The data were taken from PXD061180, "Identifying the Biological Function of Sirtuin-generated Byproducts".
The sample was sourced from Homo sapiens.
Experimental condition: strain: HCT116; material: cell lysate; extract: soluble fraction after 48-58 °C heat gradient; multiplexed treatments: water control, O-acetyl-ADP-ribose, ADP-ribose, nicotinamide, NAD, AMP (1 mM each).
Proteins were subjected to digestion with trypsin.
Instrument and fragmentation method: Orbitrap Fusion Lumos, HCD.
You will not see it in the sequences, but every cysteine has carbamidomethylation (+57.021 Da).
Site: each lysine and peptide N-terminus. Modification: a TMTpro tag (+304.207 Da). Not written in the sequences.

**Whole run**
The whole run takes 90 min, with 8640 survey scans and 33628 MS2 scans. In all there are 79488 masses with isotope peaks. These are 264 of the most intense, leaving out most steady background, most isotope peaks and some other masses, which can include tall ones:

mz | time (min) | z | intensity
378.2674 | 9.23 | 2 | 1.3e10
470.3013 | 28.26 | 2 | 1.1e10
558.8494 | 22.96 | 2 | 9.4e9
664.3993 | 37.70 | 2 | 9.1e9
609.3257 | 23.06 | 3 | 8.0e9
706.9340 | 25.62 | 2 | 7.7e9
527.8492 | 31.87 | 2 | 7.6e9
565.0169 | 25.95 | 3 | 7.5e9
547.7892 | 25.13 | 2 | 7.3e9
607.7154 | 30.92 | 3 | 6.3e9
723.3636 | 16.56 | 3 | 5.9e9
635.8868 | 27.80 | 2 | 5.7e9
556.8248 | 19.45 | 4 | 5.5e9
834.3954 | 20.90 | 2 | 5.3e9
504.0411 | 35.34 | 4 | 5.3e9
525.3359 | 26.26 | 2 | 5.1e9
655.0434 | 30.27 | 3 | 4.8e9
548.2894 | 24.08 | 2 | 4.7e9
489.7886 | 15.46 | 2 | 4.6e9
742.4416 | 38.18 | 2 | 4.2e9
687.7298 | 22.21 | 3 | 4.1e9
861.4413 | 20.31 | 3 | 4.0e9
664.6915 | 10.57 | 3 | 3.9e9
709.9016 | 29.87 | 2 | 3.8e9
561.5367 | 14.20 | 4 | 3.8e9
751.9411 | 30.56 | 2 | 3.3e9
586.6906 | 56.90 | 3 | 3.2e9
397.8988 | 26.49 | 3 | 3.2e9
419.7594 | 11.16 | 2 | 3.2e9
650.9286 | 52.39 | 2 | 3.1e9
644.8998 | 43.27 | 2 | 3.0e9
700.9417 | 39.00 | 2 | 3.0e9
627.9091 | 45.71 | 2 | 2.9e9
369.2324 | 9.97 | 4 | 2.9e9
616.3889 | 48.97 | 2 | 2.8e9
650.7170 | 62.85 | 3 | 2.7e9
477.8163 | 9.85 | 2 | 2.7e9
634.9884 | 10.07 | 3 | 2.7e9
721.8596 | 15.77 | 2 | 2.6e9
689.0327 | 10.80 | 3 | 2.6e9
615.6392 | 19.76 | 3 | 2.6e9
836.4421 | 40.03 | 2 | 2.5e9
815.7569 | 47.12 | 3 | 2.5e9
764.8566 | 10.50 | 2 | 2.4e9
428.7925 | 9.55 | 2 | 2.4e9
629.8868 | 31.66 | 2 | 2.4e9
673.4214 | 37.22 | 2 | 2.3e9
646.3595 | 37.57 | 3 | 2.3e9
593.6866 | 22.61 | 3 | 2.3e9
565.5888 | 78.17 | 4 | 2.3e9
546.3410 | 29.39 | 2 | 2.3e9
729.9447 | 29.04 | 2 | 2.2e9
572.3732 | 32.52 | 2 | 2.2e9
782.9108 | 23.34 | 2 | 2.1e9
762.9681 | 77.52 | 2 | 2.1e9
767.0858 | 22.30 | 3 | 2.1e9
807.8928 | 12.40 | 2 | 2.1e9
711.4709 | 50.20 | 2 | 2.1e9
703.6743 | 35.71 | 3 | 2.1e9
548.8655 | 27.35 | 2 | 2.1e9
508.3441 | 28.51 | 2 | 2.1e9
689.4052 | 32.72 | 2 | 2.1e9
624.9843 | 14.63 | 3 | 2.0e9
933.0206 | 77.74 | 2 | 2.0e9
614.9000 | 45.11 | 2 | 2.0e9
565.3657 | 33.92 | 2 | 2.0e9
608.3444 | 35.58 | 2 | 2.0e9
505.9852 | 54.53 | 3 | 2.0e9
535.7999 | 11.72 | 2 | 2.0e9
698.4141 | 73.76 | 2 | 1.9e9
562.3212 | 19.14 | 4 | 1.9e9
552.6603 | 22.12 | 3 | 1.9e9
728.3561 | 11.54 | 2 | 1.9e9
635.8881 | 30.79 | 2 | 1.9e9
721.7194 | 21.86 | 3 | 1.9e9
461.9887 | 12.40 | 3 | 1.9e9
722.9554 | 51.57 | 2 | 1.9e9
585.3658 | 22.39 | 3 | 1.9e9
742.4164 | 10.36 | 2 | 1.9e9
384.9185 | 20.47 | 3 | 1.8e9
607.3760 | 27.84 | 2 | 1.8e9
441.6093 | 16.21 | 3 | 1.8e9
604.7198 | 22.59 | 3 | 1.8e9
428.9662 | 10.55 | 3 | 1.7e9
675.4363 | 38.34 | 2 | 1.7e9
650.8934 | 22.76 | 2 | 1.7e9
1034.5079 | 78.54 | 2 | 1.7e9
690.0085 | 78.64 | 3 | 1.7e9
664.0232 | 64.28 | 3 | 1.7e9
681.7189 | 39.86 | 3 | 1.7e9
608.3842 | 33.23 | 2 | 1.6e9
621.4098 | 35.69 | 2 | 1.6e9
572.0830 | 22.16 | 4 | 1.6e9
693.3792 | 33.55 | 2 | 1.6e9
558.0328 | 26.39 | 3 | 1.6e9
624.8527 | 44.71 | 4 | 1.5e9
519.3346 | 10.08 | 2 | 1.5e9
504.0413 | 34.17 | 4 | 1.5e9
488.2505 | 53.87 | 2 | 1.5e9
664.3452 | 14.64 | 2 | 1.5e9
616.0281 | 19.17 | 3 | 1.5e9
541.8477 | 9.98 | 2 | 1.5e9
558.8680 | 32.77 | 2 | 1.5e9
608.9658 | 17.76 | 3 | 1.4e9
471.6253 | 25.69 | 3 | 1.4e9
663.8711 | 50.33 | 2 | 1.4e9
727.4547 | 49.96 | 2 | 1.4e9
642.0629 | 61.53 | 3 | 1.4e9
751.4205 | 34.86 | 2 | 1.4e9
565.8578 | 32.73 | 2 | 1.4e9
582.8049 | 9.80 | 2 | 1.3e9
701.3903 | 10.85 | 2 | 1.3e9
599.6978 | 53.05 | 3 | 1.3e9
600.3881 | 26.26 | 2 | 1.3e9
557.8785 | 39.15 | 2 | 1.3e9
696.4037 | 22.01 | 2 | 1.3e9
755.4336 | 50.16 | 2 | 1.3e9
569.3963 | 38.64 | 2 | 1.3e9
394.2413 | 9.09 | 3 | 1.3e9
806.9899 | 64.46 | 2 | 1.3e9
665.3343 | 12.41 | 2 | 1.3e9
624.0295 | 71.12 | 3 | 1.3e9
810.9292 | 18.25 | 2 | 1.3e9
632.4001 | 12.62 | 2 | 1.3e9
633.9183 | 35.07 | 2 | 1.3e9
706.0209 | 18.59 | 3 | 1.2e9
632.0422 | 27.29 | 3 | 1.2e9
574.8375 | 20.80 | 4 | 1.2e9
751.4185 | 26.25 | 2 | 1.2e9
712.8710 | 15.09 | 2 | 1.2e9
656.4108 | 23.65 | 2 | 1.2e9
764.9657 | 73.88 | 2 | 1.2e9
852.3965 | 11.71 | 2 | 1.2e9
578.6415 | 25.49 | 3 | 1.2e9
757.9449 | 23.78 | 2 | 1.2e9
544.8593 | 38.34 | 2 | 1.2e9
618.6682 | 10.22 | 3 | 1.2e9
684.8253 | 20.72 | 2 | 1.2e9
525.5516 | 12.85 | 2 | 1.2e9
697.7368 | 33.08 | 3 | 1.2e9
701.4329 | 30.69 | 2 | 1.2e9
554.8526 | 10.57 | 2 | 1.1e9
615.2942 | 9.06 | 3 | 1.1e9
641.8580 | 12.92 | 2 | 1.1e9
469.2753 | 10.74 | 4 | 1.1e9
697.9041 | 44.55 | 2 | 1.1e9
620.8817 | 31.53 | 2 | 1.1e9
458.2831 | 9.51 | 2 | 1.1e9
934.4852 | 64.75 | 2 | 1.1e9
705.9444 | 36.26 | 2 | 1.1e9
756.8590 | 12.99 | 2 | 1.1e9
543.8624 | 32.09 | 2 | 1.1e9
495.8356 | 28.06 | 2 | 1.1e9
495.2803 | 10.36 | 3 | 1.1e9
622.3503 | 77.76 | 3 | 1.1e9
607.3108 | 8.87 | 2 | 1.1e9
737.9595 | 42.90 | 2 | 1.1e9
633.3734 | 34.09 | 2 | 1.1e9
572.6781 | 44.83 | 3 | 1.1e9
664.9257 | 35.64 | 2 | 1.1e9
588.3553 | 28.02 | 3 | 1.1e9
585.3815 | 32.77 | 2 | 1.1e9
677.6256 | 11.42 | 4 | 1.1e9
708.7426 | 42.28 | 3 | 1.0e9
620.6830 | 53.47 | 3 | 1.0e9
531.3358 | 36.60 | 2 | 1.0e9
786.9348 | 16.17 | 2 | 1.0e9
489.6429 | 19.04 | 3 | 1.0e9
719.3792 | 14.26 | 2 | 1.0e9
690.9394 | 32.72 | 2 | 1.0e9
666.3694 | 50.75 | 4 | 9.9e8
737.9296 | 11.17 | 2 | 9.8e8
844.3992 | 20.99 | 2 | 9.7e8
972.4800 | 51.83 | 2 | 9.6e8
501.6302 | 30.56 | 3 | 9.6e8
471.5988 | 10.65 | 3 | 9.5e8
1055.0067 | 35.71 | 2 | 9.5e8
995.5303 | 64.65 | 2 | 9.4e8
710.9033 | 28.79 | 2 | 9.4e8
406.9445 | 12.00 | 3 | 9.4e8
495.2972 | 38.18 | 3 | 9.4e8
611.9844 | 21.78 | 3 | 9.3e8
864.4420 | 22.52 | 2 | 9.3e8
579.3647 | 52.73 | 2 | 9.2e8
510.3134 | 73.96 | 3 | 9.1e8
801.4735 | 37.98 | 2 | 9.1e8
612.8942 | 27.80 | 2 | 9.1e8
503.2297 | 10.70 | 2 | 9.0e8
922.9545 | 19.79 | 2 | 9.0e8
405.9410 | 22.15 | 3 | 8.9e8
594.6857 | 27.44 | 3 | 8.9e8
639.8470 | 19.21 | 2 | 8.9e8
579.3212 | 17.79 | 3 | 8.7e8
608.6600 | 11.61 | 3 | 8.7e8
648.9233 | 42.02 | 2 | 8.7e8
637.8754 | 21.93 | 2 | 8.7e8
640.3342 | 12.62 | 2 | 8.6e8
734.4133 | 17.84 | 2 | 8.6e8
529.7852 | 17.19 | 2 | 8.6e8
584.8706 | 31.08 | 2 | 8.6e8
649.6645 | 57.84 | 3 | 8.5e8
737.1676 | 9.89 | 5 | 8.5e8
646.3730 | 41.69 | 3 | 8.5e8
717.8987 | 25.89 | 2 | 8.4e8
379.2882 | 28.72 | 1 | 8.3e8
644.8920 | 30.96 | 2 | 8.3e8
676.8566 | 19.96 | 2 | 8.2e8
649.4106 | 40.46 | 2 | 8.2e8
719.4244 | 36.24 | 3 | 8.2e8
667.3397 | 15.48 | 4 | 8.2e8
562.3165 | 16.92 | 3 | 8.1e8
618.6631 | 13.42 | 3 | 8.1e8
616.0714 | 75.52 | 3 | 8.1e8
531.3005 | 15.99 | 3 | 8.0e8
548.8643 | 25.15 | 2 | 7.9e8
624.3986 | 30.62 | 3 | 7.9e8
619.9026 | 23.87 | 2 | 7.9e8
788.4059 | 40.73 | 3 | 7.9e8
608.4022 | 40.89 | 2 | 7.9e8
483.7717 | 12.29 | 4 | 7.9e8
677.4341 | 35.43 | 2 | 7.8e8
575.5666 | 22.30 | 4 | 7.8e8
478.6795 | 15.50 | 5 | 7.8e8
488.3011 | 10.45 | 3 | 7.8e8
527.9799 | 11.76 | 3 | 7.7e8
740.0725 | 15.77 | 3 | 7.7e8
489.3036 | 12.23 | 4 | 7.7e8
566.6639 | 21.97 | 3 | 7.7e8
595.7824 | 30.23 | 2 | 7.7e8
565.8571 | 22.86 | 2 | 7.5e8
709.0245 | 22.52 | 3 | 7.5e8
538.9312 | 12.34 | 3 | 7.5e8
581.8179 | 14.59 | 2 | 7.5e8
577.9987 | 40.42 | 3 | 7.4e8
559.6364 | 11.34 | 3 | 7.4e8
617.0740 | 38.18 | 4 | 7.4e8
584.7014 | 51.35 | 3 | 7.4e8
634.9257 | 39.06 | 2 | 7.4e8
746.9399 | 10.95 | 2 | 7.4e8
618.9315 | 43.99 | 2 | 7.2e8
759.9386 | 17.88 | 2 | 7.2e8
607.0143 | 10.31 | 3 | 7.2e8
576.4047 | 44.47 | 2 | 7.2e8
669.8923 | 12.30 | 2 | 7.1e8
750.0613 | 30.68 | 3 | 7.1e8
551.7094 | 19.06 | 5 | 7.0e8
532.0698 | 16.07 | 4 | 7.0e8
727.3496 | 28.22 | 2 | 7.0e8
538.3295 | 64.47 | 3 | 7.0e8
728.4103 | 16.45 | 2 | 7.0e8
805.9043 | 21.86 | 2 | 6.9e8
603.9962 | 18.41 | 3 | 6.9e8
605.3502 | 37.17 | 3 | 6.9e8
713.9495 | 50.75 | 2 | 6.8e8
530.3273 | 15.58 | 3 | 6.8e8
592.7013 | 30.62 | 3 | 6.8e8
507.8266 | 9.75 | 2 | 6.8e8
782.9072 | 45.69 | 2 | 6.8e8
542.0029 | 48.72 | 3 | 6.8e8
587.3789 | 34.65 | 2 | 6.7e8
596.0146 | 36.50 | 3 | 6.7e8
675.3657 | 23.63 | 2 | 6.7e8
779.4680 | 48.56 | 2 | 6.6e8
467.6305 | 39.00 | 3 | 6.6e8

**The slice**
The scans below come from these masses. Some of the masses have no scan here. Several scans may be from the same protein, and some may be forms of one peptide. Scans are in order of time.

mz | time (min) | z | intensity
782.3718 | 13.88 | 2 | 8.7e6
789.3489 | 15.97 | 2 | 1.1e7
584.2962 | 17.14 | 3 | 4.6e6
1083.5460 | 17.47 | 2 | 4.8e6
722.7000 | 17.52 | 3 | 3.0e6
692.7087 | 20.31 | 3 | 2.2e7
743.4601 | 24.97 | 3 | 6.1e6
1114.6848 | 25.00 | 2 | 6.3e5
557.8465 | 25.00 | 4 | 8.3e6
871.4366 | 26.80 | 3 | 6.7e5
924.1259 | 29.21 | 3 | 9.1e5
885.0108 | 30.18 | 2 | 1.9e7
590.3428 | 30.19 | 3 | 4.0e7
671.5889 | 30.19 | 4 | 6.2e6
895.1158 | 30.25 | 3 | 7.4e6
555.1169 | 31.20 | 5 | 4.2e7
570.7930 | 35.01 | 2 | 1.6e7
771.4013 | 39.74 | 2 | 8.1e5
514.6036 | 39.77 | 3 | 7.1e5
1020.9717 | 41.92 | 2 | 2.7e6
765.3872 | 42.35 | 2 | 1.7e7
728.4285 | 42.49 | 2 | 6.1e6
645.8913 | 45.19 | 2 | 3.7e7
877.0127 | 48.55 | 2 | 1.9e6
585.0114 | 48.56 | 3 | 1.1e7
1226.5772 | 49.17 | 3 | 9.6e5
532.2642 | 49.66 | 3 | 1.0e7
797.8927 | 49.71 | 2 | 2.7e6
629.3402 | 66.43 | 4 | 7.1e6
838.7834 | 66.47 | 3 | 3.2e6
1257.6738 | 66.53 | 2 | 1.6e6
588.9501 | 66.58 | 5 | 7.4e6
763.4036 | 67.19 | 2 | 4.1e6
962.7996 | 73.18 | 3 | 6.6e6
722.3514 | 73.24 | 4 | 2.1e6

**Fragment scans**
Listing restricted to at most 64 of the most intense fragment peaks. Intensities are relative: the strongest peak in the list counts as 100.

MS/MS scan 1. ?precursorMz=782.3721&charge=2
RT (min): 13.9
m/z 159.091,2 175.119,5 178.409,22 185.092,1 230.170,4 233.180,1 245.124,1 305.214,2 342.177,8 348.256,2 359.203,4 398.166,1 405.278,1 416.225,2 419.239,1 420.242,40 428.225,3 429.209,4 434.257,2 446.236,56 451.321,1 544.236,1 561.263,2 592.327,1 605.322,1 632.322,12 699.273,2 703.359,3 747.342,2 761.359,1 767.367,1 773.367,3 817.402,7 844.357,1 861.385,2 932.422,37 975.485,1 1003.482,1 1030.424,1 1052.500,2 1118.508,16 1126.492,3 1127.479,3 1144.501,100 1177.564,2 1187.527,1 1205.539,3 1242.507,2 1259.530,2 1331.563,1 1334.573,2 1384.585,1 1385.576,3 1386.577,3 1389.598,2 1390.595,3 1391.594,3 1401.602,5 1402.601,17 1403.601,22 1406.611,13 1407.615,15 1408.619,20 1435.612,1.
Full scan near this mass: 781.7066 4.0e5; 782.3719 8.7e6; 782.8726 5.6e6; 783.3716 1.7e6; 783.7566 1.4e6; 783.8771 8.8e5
Interpreted peaks: 175.12 = y1+; 359.20 = y3+; 446.24 = y4+; 561.26 = y5+; 747.34 = y6+; 861.39 = y7+; 932.42 = y8+; 1144.50 = y10+; 420.24 = b1+; 632.32 = b3+; 703.36 = b4+; 817.40 = b5+; 1003.48 = b6+; 1118.51 = b7+; 1205.54 = b8+; 245.12 = y2-NH3+; 342.18 = y3-NH3+; 428.23 = y4-H2O+; 429.21 = y4-NH3+; 544.24 = y5-NH3+; 844.36 = y7-NH3+; 1030.42 = y9-NH3+; 1126.49 = y10-H2O+; 1127.48 = y10-NH3+; 1187.53 = b8-H2O+; 975.49 = a6+; 773.37 = precursor-H2O++; 185.09 = SP internal; 398.17 = PDAN internal; 699.27 = PDANWD internal; 159.09 = W immonium; 305.21 = intact tag
Match: DPDANWDSPSR
Estimated probability: 99%

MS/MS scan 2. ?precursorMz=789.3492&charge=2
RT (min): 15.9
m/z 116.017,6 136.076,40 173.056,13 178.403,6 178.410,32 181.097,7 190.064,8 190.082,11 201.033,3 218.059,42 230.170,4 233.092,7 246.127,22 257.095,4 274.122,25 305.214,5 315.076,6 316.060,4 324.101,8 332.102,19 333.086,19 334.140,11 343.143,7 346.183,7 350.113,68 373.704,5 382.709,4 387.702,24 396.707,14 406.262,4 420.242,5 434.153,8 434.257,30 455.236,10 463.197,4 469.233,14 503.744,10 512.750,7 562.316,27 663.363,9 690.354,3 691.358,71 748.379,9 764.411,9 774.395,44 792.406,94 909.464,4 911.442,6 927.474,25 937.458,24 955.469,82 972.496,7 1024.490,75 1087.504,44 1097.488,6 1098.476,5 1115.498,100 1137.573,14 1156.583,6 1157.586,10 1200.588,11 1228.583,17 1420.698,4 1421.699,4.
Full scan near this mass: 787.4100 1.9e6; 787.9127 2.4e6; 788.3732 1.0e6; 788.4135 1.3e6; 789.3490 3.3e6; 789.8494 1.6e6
Interpreted peaks: 190.08 = y2+; 350.11 = y3+; 463.20 = y4+; 434.26 = b1+; 562.32 = b2+; 691.36 = b3+; 792.41 = b4+; 955.47 = b5+; 1115.50 = b6+; 1228.58 = b7+; 173.06 = y2-NH3+; 332.10 = y3-H2O+; 333.09 = y3-NH3+; 774.40 = b4-H2O+; 937.46 = b5-H2O+; 1097.49 = b6-H2O+; 1098.48 = b6-NH3+; 406.26 = a1+; 663.36 = a3+; 764.41 = a4+; 927.47 = a5+; 1087.50 = a6+; 1200.59 = a7+; 190.06 = CG-CO internal; 218.06 = CG internal; 246.13 = CI-CO internal; 274.12 = CI internal; 324.10 = YC internal; 434.15 = CIC internal; 136.08 = Y immonium; 305.21 = intact tag
Match: EQETYCICGN
Estimated probability: 99%

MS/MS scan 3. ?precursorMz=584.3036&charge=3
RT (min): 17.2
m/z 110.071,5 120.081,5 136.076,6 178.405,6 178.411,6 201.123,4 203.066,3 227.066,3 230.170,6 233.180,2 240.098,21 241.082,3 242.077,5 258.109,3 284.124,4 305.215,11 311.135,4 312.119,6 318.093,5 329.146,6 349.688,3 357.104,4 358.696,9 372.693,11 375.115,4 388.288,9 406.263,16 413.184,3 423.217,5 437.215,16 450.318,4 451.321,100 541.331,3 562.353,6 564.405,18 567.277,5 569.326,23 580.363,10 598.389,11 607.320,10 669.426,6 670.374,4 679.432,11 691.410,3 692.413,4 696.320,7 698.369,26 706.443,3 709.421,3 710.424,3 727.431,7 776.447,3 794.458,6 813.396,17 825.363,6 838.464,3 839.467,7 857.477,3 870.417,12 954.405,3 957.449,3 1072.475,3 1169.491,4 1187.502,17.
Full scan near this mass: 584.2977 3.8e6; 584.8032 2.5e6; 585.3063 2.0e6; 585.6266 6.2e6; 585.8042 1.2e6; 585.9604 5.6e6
Interpreted peaks: 451.32 = y1+; 564.41 = y2+; 679.43 = y3+; 794.46 = y4+; 406.26 = b1+; 569.33 = b2+; 698.37 = b3+; 813.40 = b4+; 870.42 = b5+; 957.45 = b6+; 1072.48 = b7+; 1187.50 = b8+; 776.45 = y4-H2O+; 1169.49 = b8-H2O+; 541.33 = a2+; 670.37 = a3+; 203.07 = SD internal; 318.09 = SDD internal; 375.12 = DGSD internal; 136.08 = Y immonium; 305.22 = intact tag
Match: TYEDGSDDLK
Estimated probability: 99%

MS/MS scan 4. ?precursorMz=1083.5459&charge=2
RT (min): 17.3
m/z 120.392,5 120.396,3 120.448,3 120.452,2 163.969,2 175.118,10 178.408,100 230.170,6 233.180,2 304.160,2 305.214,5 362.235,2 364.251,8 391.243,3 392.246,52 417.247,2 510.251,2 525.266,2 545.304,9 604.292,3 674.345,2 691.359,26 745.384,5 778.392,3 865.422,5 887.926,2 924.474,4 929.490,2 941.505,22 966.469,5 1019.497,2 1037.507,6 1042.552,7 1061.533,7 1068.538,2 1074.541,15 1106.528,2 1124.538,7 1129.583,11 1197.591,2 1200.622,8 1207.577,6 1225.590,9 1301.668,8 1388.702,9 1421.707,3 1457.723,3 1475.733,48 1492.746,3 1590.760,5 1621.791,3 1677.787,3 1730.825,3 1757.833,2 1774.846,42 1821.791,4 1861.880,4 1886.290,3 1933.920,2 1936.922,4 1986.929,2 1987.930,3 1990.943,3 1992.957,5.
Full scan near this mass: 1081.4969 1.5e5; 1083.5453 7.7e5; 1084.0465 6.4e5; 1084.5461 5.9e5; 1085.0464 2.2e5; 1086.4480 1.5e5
Interpreted peaks: 175.12 = y1+; 304.16 = y2+; 417.25 = y3+; 545.30 = y4+; 674.35 = y5+; 745.38 = y6+; 941.51 = y8+; 1042.55 = y9+; 1129.58 = y10+; 1200.62 = y11+; 1301.67 = y12+; 1388.70 = y13+; 1475.73 = y14+; 1590.76 = y15+; 1677.79 = y16+; 1774.85 = y17+; 887.93 = y17++; 392.25 = b1+; 691.36 = b4+; 778.39 = b5+; 865.42 = b6+; 966.47 = b7+; 1037.51 = b8+; 1124.54 = b9+; 1225.59 = b10+; 1421.71 = b12+; 1492.75 = b13+; 1621.79 = b14+; 924.47 = y8-NH3+; 1457.72 = y14-H2O+; 1757.83 = y17-NH3+; 1019.50 = b8-H2O+; 1106.53 = b9-H2O+; 1207.58 = b10-H2O+; 364.25 = a1+; 1197.59 = a10+; 1074.54 = precursor-H2O++; 525.27 = PVAEQ internal; 305.21 = intact tag
Match: SPSDSSTASTPVAEQIER
Estimated probability: 99%

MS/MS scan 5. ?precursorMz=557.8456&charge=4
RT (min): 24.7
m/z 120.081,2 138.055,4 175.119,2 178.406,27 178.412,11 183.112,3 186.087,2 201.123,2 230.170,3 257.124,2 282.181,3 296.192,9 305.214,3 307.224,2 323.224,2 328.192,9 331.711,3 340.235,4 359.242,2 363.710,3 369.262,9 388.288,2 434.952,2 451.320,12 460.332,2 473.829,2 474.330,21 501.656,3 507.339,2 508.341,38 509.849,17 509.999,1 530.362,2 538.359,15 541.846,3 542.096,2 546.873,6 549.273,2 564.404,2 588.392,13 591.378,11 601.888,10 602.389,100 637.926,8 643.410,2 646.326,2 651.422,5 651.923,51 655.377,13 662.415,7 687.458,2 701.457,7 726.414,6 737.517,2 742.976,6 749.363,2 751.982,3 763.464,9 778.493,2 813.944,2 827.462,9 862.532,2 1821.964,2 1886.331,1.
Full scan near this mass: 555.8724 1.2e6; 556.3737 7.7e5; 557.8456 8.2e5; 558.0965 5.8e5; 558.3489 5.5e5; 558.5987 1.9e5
Interpreted peaks: 451.32 = y1+; 508.34 = y2+; 655.38 = y3+; 328.19 = y3++; 726.41 = y4+; 363.71 = y4++; 827.46 = y5+; 737.52 = b1+; 369.26 = b1++; 474.33 = b3++; 509.85 = b4++; 538.36 = b5++; 602.39 = b6++; 651.92 = b7++; 701.46 = b8++; 751.98 = b9++; 591.38 = y3-CH4SO+; 296.19 = y3-CH4SO++; 662.42 = y4-CH4SO+; 331.71 = y4-CH4SO++; 763.46 = y5-CH4SO+; 862.53 = y6-CH4SO+; 643.41 = b7-NH3++; 742.98 = b9-H2O++; 778.49 = b10-H2O++; 541.85 = precursor-CH4SO++++; 183.11 = VT-H2O internal; 186.09 = GQ internal; 201.12 = VT internal; 257.12 = AGQ internal; 282.18 = PIA internal; 305.21 = intact tag; 542.10 = precursor-CH4SO++++ iso1
Match: KPIAGQVVTAM[+15.9949]GK
Estimated probability: 99%

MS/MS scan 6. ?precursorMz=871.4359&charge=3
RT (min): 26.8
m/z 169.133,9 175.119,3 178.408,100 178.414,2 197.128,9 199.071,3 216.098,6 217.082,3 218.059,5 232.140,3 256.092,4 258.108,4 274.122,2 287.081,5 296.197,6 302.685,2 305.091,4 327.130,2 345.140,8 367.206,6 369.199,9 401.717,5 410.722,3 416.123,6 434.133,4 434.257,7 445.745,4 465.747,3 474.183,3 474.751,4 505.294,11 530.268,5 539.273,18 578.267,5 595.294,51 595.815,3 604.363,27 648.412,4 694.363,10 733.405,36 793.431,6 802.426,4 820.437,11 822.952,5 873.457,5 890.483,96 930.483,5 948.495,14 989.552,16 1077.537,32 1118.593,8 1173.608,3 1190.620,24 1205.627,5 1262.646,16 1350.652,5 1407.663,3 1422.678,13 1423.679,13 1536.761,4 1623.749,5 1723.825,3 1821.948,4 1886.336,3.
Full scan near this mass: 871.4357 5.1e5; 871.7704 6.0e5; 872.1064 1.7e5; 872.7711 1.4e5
Interpreted peaks: 175.12 = y1+; 232.14 = y2+; 369.20 = y3+; 595.29 = y5+; 694.36 = y6+; 793.43 = y7+; 890.48 = y8+; 445.75 = y8++; 989.55 = y9+; 1118.59 = y10+; 1205.63 = y11+; 1262.65 = y12+; 1422.68 = y13+; 434.26 = b1+; 505.29 = b2+; 604.36 = b3+; 733.41 = b4+; 820.44 = b5+; 948.50 = b6+; 1077.54 = b7+; 1190.62 = b8+; 1350.65 = b9+; 1407.66 = b10+; 1623.75 = b12+; 578.27 = y5-NH3+; 873.46 = y8-NH3+; 802.43 = b5-H2O+; 930.48 = b6-H2O+; 169.13 = VP-CO internal; 197.13 = VP internal; 199.07 = ES-H2O internal; 216.10 = SQ internal; 217.08 = ES internal; 218.06 = CG internal; 258.11 = QE internal; 274.12 = LC internal; 287.08 = CGS-H2O internal; 296.20 = VPV internal; 305.09 = CGS internal; 327.13 = ESQ-H2O internal; 345.14 = ESQ internal; 434.13 = CGSE internal; 474.18 = ESQE internal; 1423.68 = y13+ iso1
Match: EAVESQELCGSEVPVVPEHGR
Estimated probability: 99%

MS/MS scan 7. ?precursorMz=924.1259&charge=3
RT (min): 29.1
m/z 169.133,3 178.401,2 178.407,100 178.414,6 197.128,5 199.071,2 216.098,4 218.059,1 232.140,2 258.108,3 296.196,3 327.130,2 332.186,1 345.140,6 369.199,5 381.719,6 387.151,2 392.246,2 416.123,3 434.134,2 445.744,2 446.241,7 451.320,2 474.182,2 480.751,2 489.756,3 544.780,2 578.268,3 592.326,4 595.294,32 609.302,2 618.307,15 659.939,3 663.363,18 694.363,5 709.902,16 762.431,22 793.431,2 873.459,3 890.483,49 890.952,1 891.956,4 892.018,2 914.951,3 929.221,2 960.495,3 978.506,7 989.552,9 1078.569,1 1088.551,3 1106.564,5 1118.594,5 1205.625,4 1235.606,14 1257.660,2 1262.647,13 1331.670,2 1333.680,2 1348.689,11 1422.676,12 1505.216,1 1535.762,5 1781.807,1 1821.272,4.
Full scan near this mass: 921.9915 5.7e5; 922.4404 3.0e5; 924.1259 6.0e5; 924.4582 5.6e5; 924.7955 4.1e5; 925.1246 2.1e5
Against scan 6, this peptide measures about 158.07 Da heavier. Shared peaks include scan 6's y7+, y8+, y8++, y9+, y10+, y11+, y12+ and y13+. Shifted by that mass: that scan's b1+ to 592.33 (b3+ here), b2+ to 663.36 (b4+ here), b3+ to 762.43 (b5+ here), b5+ to 978.51 (b7+ here), b6+ to 1106.56 (b8+ here).
Interpreted peaks: 232.14 = y2+; 369.20 = y3+; 595.29 = y5+; 694.36 = y6+; 793.43 = y7+; 890.48 = y8+; 445.74 = y8++; 989.55 = y9+; 1118.59 = y10+; 1205.63 = y11+; 1262.65 = y12+; 1422.68 = y13+; 1535.76 = y14+; 392.25 = b1+; 592.33 = b3+; 663.36 = b4+; 762.43 = b5+; 978.51 = b7+; 1106.56 = b8+; 1235.61 = b9+; 1348.69 = b10+; 1781.81 = b14+; 578.27 = y5-NH3+; 873.46 = b6-H2O+; 960.50 = b7-H2O+; 1088.55 = b8-H2O+; 1331.67 = b10-NH3+; 1078.57 = a8+; 169.13 = VP-CO internal; 197.13 = VP internal; 216.10 = SQ internal; 218.06 = CG internal; 258.11 = QE internal; 296.20 = VPV internal; 327.13 = ESQ-H2O internal; 345.14 = ESQ internal; 434.13 = CGSE internal; 474.18 = ESQE internal
Match: SAEAVESQELCGSEVPVVPEHGR
Estimated probability: 99%

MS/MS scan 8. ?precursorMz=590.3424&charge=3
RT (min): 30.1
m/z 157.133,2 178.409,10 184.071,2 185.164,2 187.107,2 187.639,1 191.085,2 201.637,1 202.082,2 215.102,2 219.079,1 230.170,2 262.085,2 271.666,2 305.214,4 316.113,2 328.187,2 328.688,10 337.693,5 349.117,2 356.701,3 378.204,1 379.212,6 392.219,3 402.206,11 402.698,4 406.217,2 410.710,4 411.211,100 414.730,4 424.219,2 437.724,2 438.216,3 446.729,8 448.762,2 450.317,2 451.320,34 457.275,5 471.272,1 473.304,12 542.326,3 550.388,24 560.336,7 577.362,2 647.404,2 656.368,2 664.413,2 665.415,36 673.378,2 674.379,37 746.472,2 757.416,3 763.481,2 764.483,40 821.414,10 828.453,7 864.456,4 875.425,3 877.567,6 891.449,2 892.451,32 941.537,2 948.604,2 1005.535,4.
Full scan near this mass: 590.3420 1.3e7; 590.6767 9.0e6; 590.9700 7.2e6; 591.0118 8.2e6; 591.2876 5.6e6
Interpreted peaks: 451.32 = y1+; 550.39 = y2+; 665.42 = y3+; 764.48 = y4+; 877.57 = y5+; 948.60 = y6+; 473.30 = b2+; 560.34 = b3+; 674.38 = b4+; 821.41 = b5+; 892.45 = b6+; 1005.54 = b7+; 647.40 = y3-H2O+; 746.47 = y4-H2O+; 542.33 = b3-H2O+; 656.37 = b4-H2O+; 757.42 = b5-CH4SO+; 828.45 = b6-CH4SO+; 875.43 = b6-NH3+; 941.54 = b7-CH4SO+; 864.46 = a6+; 184.07 = SN-H2O internal; 187.11 = VD-CO internal; 191.09 = M[+15.9949]A-CO internal; 202.08 = SN internal; 215.10 = VD internal; 219.08 = M[+15.9949]A internal; 262.09 = NM[+15.9949] internal; 328.19 = IVD internal; 349.12 = SNM[+15.9949] internal; 305.21 = intact tag
Match: PASNM[+15.9949]AIVDVK
Estimated probability: 99%

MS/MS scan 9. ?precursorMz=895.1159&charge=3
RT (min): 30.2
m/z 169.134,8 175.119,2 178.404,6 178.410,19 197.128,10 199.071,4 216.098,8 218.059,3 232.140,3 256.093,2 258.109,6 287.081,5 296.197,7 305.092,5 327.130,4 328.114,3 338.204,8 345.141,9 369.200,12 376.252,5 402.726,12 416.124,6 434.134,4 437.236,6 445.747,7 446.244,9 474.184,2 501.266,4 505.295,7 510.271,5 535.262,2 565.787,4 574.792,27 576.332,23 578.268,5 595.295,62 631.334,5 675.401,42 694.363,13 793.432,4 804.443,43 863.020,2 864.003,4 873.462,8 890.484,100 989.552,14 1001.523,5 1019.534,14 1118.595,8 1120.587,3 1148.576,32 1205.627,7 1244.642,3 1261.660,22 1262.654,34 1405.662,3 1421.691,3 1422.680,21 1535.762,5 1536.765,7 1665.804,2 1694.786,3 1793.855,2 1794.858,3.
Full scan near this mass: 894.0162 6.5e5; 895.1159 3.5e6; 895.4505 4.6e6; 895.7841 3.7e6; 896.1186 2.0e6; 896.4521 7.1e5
Against scan 6, this peptide measures about 71.04 Da heavier. Shared peaks include that scan's y7+, y8+, y8++, y9+, y10+, y11+, y12+ and y13+. Moved by the same mass: that scan's b1+ to 505.30 (b2+ here), b2+ to 576.33 (b3+ here), b3+ to 675.40 (b4+ here), b4+ to 804.44 (b5+ here), b6+ to 1019.53 (b7+ here).
Interpreted peaks: 175.12 = y1+; 232.14 = y2+; 369.20 = y3+; 595.30 = y5+; 694.36 = y6+; 793.43 = y7+; 890.48 = y8+; 445.75 = y8++; 989.55 = y9+; 1118.60 = y10+; 1205.63 = y11+; 1262.65 = y12+; 1422.68 = y13+; 1535.76 = y14+; 376.25 = b1+; 505.30 = b2+; 576.33 = b3+; 675.40 = b4+; 804.44 = b5+; 1019.53 = b7+; 1148.58 = b8+; 1261.66 = b9+; 1421.69 = b10+; 1694.79 = b13+; 1793.86 = b14+; 578.27 = y5-NH3+; 437.24 = y8-NH3++; 1405.66 = y13-NH3+; 873.46 = b6-H2O+; 1001.52 = b7-H2O+; 1244.64 = b9-NH3+; 1120.59 = a8+; 169.13 = VP-CO internal; 197.13 = VP internal; 216.10 = SQ internal; 218.06 = CG internal; 258.11 = QE internal; 287.08 = CGS-H2O internal; 296.20 = VPV internal; 305.09 = CGS internal; 327.13 = ESQ-H2O internal; 345.14 = ESQ internal; 434.13 = CGSE internal; 474.18 = ESQE internal; 1536.77 = y14+ iso1; 1794.86 = b14+ iso1
Match: AEAVESQELCGSEVPVVPEHGR
Estimated probability: 99%

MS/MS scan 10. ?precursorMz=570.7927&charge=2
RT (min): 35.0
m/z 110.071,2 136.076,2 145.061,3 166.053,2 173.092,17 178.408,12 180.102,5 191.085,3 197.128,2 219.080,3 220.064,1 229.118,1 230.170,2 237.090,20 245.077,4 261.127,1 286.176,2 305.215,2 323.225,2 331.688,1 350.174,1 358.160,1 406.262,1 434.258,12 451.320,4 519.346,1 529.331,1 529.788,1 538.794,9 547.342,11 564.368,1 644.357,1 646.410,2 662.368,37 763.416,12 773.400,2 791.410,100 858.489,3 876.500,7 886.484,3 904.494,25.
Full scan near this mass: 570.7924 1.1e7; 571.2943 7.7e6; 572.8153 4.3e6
Interpreted peaks: 237.09 = y2+; 350.17 = y3+; 434.26 = b1+; 547.34 = b2+; 662.37 = b3+; 791.41 = b4+; 904.49 = b5+; 173.09 = y2-CH4SO+; 219.08 = y2-H2O+; 286.18 = y3-CH4SO+; 529.33 = b2-H2O+; 644.36 = b3-H2O+; 773.40 = b4-H2O+; 886.48 = b5-H2O+; 406.26 = a1+; 519.35 = a2+; 763.42 = a4+; 876.50 = a5+; 538.79 = precursor-CH4SO++; 229.12 = LD internal; 245.08 = DE internal; 261.13 = LM[+15.9949] internal; 358.16 = LDE internal; 305.22 = intact tag
Match: ELDELM[+15.9949]A
Estimated probability: 99%

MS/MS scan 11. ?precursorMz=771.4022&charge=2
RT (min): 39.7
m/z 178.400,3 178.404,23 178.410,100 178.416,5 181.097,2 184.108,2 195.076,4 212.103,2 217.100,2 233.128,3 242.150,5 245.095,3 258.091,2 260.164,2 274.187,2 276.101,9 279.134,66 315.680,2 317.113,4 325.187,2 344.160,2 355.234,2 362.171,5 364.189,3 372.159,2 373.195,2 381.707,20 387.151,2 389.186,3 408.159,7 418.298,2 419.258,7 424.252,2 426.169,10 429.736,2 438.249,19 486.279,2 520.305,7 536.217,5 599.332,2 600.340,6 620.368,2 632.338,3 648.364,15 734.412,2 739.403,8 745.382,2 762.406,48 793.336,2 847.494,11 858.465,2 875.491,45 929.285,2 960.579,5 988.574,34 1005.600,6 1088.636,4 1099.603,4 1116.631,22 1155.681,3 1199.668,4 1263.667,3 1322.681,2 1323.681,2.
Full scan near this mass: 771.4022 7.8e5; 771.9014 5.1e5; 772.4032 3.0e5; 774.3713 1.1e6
Interpreted peaks: 279.13 = y2+; 426.17 = y3+; 419.26 = b1+; 520.31 = b2+; 648.36 = b3+; 762.41 = b4+; 875.49 = b5+; 988.57 = b6+; 1116.63 = b7+; 1263.67 = b8+; 362.17 = y3-CH4SO+; 408.16 = y3-H2O+; 536.22 = y4-H2O+; 745.38 = b4-NH3+; 858.47 = b5-NH3+; 1099.60 = b7-NH3+; 1199.67 = b8-CH4SO+; 620.37 = a3+; 734.41 = a4+; 847.49 = a5+; 960.58 = a6+; 1088.64 = a7+; 739.40 = precursor-CH4SO++; 217.10 = M[+15.9949]P-CO internal; 242.15 = LQ internal; 245.10 = M[+15.9949]P internal; 276.10 = QM[+15.9949] internal; 355.23 = LLQ internal; 389.19 = LQM[+15.9949] internal
Match: NTQNLLQM[+15.9949]PY
Estimated probability: 99%

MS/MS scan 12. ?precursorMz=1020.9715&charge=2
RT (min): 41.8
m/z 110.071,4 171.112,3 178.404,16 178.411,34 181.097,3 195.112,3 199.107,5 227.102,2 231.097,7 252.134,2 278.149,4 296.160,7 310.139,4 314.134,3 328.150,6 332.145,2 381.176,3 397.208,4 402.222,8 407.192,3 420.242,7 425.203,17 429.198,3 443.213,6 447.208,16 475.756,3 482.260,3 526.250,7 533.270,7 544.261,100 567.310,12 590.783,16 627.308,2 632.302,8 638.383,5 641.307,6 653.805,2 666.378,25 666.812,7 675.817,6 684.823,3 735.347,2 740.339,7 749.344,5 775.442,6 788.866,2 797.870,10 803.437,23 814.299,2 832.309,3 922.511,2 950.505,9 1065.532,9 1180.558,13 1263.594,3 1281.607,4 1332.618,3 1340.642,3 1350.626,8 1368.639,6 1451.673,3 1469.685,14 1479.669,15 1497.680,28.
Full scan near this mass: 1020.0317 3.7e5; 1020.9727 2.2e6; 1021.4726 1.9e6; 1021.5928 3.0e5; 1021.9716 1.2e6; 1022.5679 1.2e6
Interpreted peaks: 447.21 = y4+; 544.26 = y5+; 420.24 = b1+; 567.31 = b2+; 666.38 = b3+; 803.44 = b4+; 950.51 = b5+; 1065.53 = b6+; 1180.56 = b7+; 590.78 = b7++; 1281.61 = b8+; 641.31 = b8++; 1368.64 = b9+; 684.82 = b9++; 1497.68 = b10+; 749.34 = b10++; 797.87 = b11++; 231.10 = y2-H2O+; 332.15 = y3-H2O+; 429.20 = y4-H2O+; 526.25 = y5-H2O+; 1263.59 = b8-H2O+; 632.30 = b8-H2O++; 1350.63 = b9-H2O+; 675.82 = b9-H2O++; 1479.67 = b10-H2O+; 740.34 = b10-H2O++; 788.87 = b11-H2O++; 638.38 = a3+; 775.44 = a4+; 922.51 = a5+; 1340.64 = a9+; 1469.69 = a10+; 171.11 = PT-CO internal; 181.10 = PT-H2O internal; 195.11 = PP internal; 199.11 = PT internal; 227.10 = EP internal; 278.15 = PPT-H2O internal; 296.16 = PPT internal; 310.14 = PTE-H2O internal; 314.13 = SEP internal; 328.15 = PTE internal; 425.20 = EPPT internal; 110.07 = H immonium
Match: DFVHFDDTSEPPTET
Estimated probability: 99%

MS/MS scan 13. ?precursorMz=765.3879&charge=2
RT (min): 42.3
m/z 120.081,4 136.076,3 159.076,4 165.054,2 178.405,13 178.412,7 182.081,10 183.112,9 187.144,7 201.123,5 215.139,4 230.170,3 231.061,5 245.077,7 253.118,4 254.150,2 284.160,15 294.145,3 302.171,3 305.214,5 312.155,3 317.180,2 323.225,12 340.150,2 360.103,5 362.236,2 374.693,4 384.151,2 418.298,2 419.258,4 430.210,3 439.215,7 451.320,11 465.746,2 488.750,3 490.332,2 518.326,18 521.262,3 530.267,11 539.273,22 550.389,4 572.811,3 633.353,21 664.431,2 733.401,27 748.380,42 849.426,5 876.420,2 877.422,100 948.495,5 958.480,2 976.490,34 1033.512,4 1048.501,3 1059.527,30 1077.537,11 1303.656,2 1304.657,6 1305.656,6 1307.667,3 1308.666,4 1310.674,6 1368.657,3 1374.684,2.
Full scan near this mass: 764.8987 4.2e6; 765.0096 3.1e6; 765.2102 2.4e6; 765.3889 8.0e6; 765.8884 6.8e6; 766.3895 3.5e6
Interpreted peaks: 182.08 = y1+; 253.12 = y2+; 340.15 = y3+; 362.24 = b1+; 419.26 = b2+; 518.33 = b3+; 633.35 = b4+; 748.38 = b5+; 877.42 = b6+; 976.49 = b7+; 1077.54 = b8+; 958.48 = b7-H2O+; 1059.53 = b8-H2O+; 490.33 = a3+; 849.43 = a6+; 948.50 = a7+; 159.08 = SA internal; 183.11 = VT-H2O internal; 187.14 = TL-CO internal; 201.12 = VT internal; 215.14 = TL internal; 231.06 = DD internal; 245.08 = DE internal; 284.16 = TLS-H2O internal; 302.17 = TLS internal; 360.10 = DDE internal; 136.08 = Y immonium; 305.21 = intact tag
Match: GGVDDEVTLSAY
Estimated probability: 99%

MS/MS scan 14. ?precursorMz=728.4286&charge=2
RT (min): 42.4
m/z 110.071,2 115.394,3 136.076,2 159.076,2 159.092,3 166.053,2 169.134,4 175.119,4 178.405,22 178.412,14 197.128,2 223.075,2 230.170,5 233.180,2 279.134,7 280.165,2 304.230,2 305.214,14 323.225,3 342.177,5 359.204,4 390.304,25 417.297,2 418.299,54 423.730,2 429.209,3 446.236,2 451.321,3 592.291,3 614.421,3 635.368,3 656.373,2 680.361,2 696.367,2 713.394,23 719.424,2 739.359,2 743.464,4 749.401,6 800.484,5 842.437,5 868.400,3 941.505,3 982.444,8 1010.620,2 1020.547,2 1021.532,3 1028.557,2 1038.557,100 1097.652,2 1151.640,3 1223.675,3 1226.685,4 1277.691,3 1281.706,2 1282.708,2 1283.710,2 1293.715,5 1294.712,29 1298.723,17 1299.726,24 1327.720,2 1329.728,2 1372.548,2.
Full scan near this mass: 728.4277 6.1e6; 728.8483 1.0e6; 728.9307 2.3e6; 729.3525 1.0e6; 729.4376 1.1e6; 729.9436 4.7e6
Interpreted peaks: 175.12 = y1+; 359.20 = y3+; 446.24 = y4+; 280.17 = y5++; 656.37 = y6+; 713.39 = y7+; 842.44 = y8+; 941.51 = y9+; 1038.56 = y10+; 418.30 = b1+; 614.42 = b3+; 743.46 = b4+; 800.48 = b5+; 1010.62 = b7+; 1097.65 = b8+; 342.18 = y3-NH3+; 429.21 = y4-NH3+; 696.37 = y7-NH3+; 1020.55 = y10-H2O+; 1021.53 = y10-NH3+; 390.30 = a1+; 719.42 = precursor-H2O++; 169.13 = PV-CO internal; 197.13 = PV internal; 305.21 = intact tag
Match: IPVEGPLSPSR
Estimated probability: 99%

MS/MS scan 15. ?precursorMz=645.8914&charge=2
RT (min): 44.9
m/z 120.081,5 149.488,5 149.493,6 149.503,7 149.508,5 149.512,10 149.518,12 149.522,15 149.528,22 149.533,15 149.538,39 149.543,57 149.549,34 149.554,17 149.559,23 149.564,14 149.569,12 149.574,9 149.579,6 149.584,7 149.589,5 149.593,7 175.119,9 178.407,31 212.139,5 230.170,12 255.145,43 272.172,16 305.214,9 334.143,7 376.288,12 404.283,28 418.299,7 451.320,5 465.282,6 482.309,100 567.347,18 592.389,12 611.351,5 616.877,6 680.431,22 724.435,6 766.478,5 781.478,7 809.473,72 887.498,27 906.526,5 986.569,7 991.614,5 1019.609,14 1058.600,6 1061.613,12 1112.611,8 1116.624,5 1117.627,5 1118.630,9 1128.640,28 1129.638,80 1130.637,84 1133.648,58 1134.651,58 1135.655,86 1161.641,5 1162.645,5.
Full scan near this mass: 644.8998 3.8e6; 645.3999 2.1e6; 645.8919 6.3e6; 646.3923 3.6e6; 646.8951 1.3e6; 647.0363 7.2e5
Interpreted peaks: 175.12 = y1+; 272.17 = y2+; 482.31 = y4+; 611.35 = y5+; 724.44 = y6+; 887.50 = y7+; 404.28 = b1+; 567.35 = b2+; 680.43 = b3+; 809.47 = b4+; 906.53 = b5+; 1019.61 = b6+; 255.15 = y2-NH3+; 465.28 = y4-NH3+; 376.29 = a1+; 781.48 = a4+; 991.61 = a6+; 305.21 = intact tag
Match: VYLEPLPR
Estimated probability: 99%

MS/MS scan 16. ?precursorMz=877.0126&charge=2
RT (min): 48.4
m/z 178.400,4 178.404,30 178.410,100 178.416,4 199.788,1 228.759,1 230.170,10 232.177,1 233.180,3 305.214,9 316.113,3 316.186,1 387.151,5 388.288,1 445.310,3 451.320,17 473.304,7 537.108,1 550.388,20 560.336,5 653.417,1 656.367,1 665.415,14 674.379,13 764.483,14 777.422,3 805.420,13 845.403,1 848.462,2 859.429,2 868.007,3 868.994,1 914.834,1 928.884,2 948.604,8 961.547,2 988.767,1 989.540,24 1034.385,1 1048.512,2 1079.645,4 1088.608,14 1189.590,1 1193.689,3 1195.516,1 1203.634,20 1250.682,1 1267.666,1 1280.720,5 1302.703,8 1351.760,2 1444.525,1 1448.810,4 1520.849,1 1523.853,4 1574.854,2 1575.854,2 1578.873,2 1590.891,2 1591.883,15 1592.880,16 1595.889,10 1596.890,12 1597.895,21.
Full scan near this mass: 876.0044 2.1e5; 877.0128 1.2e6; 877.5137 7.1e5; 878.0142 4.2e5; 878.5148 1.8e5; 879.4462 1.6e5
Against scan 8, this peptide measures about 15.99 Da lighter. Shared peaks include that scan's b2+, b3+, b4+, y1+, y2+, y3+, y4+ and y6+. Shifted by that mass: that scan's b5+ to 805.42, b7+ to 989.54.
Interpreted peaks: 451.32 = y1+; 550.39 = y2+; 665.42 = y3+; 764.48 = y4+; 948.60 = y6+; 1079.65 = y7+; 1193.69 = y8+; 1280.72 = y9+; 1351.76 = y10+; 473.30 = b2+; 560.34 = b3+; 674.38 = b4+; 805.42 = b5+; 989.54 = b7+; 1088.61 = b8+; 1203.63 = b9+; 1302.70 = b10+; 656.37 = b4-H2O+; 859.43 = b6-NH3+; 445.31 = a2+; 777.42 = a5+; 961.55 = a7+; 868.01 = precursor-H2O++; 305.21 = intact tag
Match: PASNMAIVDVK
Estimated probability: 99%

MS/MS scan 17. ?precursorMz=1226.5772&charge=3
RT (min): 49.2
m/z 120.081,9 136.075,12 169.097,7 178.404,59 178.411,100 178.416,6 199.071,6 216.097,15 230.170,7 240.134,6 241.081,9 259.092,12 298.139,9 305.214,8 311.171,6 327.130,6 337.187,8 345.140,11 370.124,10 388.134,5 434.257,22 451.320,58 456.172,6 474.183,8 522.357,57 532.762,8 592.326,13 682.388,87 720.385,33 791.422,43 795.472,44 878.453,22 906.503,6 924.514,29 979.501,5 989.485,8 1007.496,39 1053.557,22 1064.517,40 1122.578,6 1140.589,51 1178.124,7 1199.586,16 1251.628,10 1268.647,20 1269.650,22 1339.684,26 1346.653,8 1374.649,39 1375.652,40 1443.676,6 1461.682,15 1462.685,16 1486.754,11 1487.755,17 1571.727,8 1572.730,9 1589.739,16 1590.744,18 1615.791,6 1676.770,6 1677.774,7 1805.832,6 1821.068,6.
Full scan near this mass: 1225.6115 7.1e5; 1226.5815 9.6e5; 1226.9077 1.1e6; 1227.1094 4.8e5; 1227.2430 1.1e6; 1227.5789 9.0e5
Interpreted peaks: 451.32 = y1+; 522.36 = y2+; 682.39 = y3+; 795.47 = y4+; 924.51 = y5+; 1053.56 = y6+; 1140.59 = y7+; 1268.65 = y8+; 1339.68 = y9+; 1486.75 = y10+; 1615.79 = y11+; 434.26 = b1+; 592.33 = b3+; 720.39 = b4+; 791.42 = b5+; 878.45 = b6+; 1007.50 = b7+; 1064.52 = b8+; 1374.65 = b10+; 1461.68 = b11+; 1589.74 = b12+; 1676.77 = b13+; 906.50 = y5-H2O+; 1122.58 = y7-H2O+; 1251.63 = y8-NH3+; 989.49 = b7-H2O+; 1443.68 = b11-H2O+; 1571.73 = b12-H2O+; 979.50 = a7+; 1346.65 = a10+; 216.10 = SQ internal; 241.08 = EE-H2O internal; 259.09 = EE internal; 327.13 = SQE-H2O internal; 345.14 = SQE internal; 370.12 = EEE-H2O internal; 388.13 = EEE internal; 474.18 = SQEE internal; 120.08 = F immonium; 136.08 = Y immonium; 305.21 = intact tag; 1269.65 = y8+ iso1; 1375.65 = b10+ iso1; 1462.69 = b11+ iso1; 1487.76 = y10+ iso1; 1572.73 = b12-H2O+ iso1; 1590.74 = b12+ iso1; 1677.77 = b13+ iso1
Match: EGTQASEGYFSQSQEEEFAQSEELCAK
Estimated probability: 99%

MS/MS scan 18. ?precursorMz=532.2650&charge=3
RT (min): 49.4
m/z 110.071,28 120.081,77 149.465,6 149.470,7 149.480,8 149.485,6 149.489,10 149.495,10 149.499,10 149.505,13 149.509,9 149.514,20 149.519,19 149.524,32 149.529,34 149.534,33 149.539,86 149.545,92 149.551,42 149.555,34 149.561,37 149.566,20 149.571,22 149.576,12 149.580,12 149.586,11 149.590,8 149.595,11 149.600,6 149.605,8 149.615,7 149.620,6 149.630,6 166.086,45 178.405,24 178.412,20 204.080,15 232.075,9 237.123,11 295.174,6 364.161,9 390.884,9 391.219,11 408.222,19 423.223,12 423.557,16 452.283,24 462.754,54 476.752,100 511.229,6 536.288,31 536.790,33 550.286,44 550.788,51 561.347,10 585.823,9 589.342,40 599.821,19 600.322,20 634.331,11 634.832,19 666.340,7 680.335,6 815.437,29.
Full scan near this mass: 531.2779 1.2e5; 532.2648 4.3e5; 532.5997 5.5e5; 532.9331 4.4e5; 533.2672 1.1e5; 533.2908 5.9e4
Interpreted peaks: 166.09 = y1+; 237.12 = y2+; 452.28 = b1+; 589.34 = b2+; 295.17 = b2++; 815.44 = b4+; 408.22 = b4++; 476.75 = b5++; 550.29 = b6++; 599.82 = b7++; 561.35 = a2+; 364.16 = HPE internal; 511.23 = PEHF internal; 110.07 = H immonium; 120.08 = F immonium; 550.79 = b6++ iso1; 600.32 = b7++ iso1
Match: FHPEHFVCAF
Estimated probability: 99%

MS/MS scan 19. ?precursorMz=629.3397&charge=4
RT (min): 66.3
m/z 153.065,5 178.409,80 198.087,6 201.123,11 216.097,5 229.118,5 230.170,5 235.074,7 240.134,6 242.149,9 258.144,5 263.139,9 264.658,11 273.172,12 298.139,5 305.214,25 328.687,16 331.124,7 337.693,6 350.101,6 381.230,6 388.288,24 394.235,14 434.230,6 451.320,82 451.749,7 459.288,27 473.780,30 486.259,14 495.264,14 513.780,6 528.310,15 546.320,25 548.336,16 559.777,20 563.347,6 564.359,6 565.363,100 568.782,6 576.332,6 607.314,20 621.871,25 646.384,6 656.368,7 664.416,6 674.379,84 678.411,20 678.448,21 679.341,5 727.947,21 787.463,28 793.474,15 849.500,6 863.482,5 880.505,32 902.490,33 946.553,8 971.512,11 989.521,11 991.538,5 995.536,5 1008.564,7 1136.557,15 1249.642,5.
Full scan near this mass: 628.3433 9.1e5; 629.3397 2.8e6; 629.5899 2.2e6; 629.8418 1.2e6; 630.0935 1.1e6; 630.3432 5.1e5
Interpreted peaks: 451.32 = y1+; 565.36 = y2+; 678.45 = y3+; 793.47 = y4+; 880.51 = y5+; 1008.56 = y6+; 459.29 = b2+; 546.32 = b3+; 674.38 = b4+; 787.46 = b5+; 902.49 = b6+; 989.52 = b7+; 1136.56 = b8+; 1249.64 = b9+; 548.34 = y2-NH3+; 863.48 = y5-NH3+; 991.54 = y6-NH3+; 528.31 = b3-H2O+; 656.37 = b4-H2O+; 971.51 = b7-H2O+; 646.38 = a4+; 198.09 = SQ-H2O internal; 201.12 = SL internal; 216.10 = SQ internal; 229.12 = LD internal; 235.07 = SM[+15.9949] internal; 240.13 = LGS-H2O internal; 242.15 = QL internal; 258.14 = LGS internal; 331.12 = QSD internal; 350.10 = DSM[+15.9949] internal; 305.21 = intact tag
Match: PGSQLDSM[+15.9949]LGSLQSDLNK
Estimated probability: 99%

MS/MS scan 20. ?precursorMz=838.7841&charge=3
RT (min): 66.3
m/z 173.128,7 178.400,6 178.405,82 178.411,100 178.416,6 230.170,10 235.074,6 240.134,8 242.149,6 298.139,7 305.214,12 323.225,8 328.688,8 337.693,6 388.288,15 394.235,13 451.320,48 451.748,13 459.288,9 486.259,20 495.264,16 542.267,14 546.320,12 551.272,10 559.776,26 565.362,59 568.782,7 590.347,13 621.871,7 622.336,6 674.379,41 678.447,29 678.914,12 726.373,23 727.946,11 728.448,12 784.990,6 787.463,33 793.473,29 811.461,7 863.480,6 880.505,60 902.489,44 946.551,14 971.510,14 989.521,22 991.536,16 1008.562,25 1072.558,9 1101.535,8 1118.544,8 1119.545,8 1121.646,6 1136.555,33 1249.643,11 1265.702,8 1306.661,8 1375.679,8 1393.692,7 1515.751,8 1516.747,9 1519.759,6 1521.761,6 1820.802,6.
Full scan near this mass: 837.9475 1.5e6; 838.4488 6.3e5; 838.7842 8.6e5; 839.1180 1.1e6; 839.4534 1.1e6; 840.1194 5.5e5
Same neutral mass as scan 19, at another charge and at about the same time. The peaks in common include that scan's b8+, b9+, y1+, y2+, y3+, y4+, y5+ and y6+.
Interpreted peaks: 451.32 = y1+; 565.36 = y2+; 678.45 = y3+; 793.47 = y4+; 880.51 = y5+; 1008.56 = y6+; 1121.65 = y7+; 1265.70 = y9+; 459.29 = b2+; 546.32 = b3+; 674.38 = b4+; 787.46 = b5+; 902.49 = b6+; 989.52 = b7+; 1136.56 = b8+; 1249.64 = b9+; 1306.66 = b10+; 1393.69 = b11+; 863.48 = y5-NH3+; 991.54 = y6-NH3+; 971.51 = b7-H2O+; 1072.56 = b8-CH4SO+; 1118.54 = b8-H2O+; 1375.68 = b11-H2O+; 235.07 = SM[+15.9949] internal; 242.15 = QL internal; 305.21 = intact tag; 1119.55 = b8-H2O+ iso1
Match: PGSQLDSM[+15.9949]LGSLQSDLNK
Estimated probability: 99%

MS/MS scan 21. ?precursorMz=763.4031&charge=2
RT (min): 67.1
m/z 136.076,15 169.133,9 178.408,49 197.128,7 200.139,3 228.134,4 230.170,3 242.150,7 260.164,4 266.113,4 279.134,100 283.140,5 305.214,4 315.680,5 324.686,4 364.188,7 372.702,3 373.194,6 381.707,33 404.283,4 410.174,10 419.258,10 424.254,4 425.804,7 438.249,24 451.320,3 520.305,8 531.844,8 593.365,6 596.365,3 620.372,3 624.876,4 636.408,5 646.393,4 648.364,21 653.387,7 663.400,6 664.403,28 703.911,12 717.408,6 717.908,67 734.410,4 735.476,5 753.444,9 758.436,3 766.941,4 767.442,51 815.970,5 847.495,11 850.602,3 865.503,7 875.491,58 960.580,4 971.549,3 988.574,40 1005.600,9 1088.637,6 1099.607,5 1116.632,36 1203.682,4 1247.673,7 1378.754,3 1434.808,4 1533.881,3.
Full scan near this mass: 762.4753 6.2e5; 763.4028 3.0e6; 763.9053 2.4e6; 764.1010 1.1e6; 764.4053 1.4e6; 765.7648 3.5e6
Relative to scan 11, this peptide measures about 16.00 Da lighter. Shared peaks include scan 11's b1+, b2+, b3+, b5+, b6+, b7+ and y2+. Moved by the same mass: that scan's b8+ to 1247.67, y3+ to 410.17.
Interpreted peaks: 279.13 = y2+; 410.17 = y3+; 419.26 = b1+; 520.31 = b2+; 648.36 = b3+; 875.49 = b5+; 988.57 = b6+; 1116.63 = b7+; 1247.67 = b8+; 971.55 = b6-NH3+; 1099.61 = b7-NH3+; 620.37 = a3+; 847.50 = a5+; 960.58 = a6+; 1088.64 = a7+; 136.08 = Y immonium; 305.21 = intact tag
Match: NTQNLLQMPY
Estimated probability: 99%

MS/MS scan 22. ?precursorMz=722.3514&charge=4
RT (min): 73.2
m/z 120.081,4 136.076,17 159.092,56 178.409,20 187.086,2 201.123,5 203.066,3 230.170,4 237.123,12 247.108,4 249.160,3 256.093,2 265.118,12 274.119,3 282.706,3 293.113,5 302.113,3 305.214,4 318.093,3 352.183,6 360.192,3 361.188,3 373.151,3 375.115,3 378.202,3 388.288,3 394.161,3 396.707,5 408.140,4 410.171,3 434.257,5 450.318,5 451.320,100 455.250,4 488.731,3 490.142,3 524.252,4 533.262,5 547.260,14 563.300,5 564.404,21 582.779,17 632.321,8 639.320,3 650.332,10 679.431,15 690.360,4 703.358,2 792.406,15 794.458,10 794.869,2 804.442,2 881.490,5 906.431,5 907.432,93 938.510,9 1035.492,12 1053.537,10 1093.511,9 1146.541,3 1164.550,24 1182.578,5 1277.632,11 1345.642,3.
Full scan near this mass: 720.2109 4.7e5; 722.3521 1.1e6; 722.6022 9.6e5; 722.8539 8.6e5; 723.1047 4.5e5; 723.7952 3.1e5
Against scan 3, this peptide measures about 1135.49 Da heavier. Recurring here: scan 3's y1+, y2+, y3+ and y4+.
Interpreted peaks: 451.32 = y1+; 564.40 = y2+; 282.71 = y2++; 679.43 = y3+; 794.46 = y4+; 881.49 = y5+; 938.51 = y6+; 1053.54 = y7+; 1182.58 = y8+; 1345.64 = y9+; 434.26 = b1+; 563.30 = b2+; 650.33 = b3+; 792.41 = b5+; 907.43 = b6+; 1093.51 = b7+; 1164.55 = b8+; 1277.63 = b9+; 632.32 = b3-H2O+; 703.36 = b4-H2O+; 1146.54 = b8-H2O+; 203.07 = SD internal; 237.12 = YT-CO internal; 247.11 = YT-H2O internal; 265.12 = YT internal; 274.12 = DW-CO internal; 293.11 = YE internal; 302.11 = DW internal; 318.09 = SDD internal; 360.19 = LYT-H2O internal; 373.15 = ADW internal; 375.12 = DGSD internal; 378.20 = LYT internal; 394.16 = TYE internal; 408.14 = YED internal; 136.08 = Y immonium; 159.09 = W immonium; 305.21 = intact tag
Match: EESAADWALYTYEDGSDDLK
Estimated probability: 99%

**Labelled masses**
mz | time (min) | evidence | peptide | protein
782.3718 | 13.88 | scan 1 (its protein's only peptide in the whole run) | DPDANWDSPSR | AFF4 (rests on one peptide)
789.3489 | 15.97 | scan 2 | EQETYCICGN | A2M of Bos taurus, a contaminant
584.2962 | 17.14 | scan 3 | TYEDGSDDLK | DBN1
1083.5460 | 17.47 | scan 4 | SPSDSSTASTPVAEQIER | DBN1
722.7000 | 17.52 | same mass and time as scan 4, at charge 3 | SPSDSSTASTPVAEQIER | DBN1
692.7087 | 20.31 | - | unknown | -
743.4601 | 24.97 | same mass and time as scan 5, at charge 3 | KPIAGQVVTAM[+15.9949]GK | PXN
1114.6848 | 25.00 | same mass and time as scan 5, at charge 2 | KPIAGQVVTAM[+15.9949]GK | PXN
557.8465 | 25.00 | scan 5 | KPIAGQVVTAM[+15.9949]GK | PXN
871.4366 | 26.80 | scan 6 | EAVESQELCGSEVPVVPEHGR | A2M of Bos taurus, a contaminant
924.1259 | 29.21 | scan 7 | SAEAVESQELCGSEVPVVPEHGR | A2M of Bos taurus, a contaminant
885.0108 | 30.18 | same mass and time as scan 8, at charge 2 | PASNM[+15.9949]AIVDVK | A2M of Bos taurus, a contaminant
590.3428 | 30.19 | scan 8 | PASNM[+15.9949]AIVDVK | A2M of Bos taurus, a contaminant
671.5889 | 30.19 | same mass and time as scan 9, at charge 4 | AEAVESQELCGSEVPVVPEHGR | A2M of Bos taurus, a contaminant
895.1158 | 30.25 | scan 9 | AEAVESQELCGSEVPVVPEHGR | A2M of Bos taurus, a contaminant
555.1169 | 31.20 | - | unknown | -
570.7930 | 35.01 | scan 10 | ELDELM[+15.9949]A | PXN
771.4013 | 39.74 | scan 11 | NTQNLLQM[+15.9949]PY | A2M of Bos taurus, a contaminant
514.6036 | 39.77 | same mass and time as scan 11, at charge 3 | NTQNLLQM[+15.9949]PY | A2M of Bos taurus, a contaminant
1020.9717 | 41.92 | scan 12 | DFVHFDDTSEPPTET | A2M of Bos taurus, a contaminant
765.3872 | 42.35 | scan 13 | GGVDDEVTLSAY | A2M of Bos taurus, a contaminant
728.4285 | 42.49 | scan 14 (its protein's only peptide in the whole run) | IPVEGPLSPSR | BCL9 (rests on one peptide)
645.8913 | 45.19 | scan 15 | VYLEPLPR | A2M of Bos taurus, a contaminant
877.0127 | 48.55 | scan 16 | PASNMAIVDVK | A2M of Bos taurus, a contaminant
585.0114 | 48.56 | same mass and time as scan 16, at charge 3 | PASNMAIVDVK | A2M of Bos taurus, a contaminant
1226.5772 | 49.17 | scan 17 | EGTQASEGYFSQSQEEEFAQSEELCAK | DBN1
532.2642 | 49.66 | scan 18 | FHPEHFVCAF | PXN (or a close relative)
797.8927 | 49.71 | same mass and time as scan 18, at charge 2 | FHPEHFVCAF | PXN (or a close relative)
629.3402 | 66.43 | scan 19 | PGSQLDSM[+15.9949]LGSLQSDLNK | PXN
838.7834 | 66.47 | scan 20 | PGSQLDSM[+15.9949]LGSLQSDLNK | PXN
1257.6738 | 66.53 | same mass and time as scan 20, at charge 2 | PGSQLDSM[+15.9949]LGSLQSDLNK | PXN
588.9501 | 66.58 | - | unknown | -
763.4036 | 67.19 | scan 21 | NTQNLLQMPY | A2M of Bos taurus, a contaminant
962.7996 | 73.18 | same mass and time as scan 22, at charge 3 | EESAADWALYTYEDGSDDLK | DBN1
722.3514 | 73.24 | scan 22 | EESAADWALYTYEDGSDDLK | DBN1

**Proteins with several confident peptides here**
- Scans 2, 6, 7, 8, 9, 11, 12, 13, 15, 16 and 21: 9 peptides of Alpha-2-macroglobulin (A2M, Q7SIH1, Bos taurus), a common contaminant. These scans cover residues 459-466, 718-732, 843-852, 874-896, 998-1007, 1130-1141 and 1411-1421 of its 1510 residues.
- Scans 3, 4, 17 and 22: 4 peptides of Drebrin (DBN1, Q16643). These scans cover residues 23-42, 337-354 and 589-615 of its 649 residues.
- Scans 5, 10, 18, 19 and 20: 4 peptides of Paxillin (PXN, P49023). These scans cover residues 265-271, 330-347, 363-375 and 554-563 of its 591 residues. 1 of the peptides could also come from a close relative.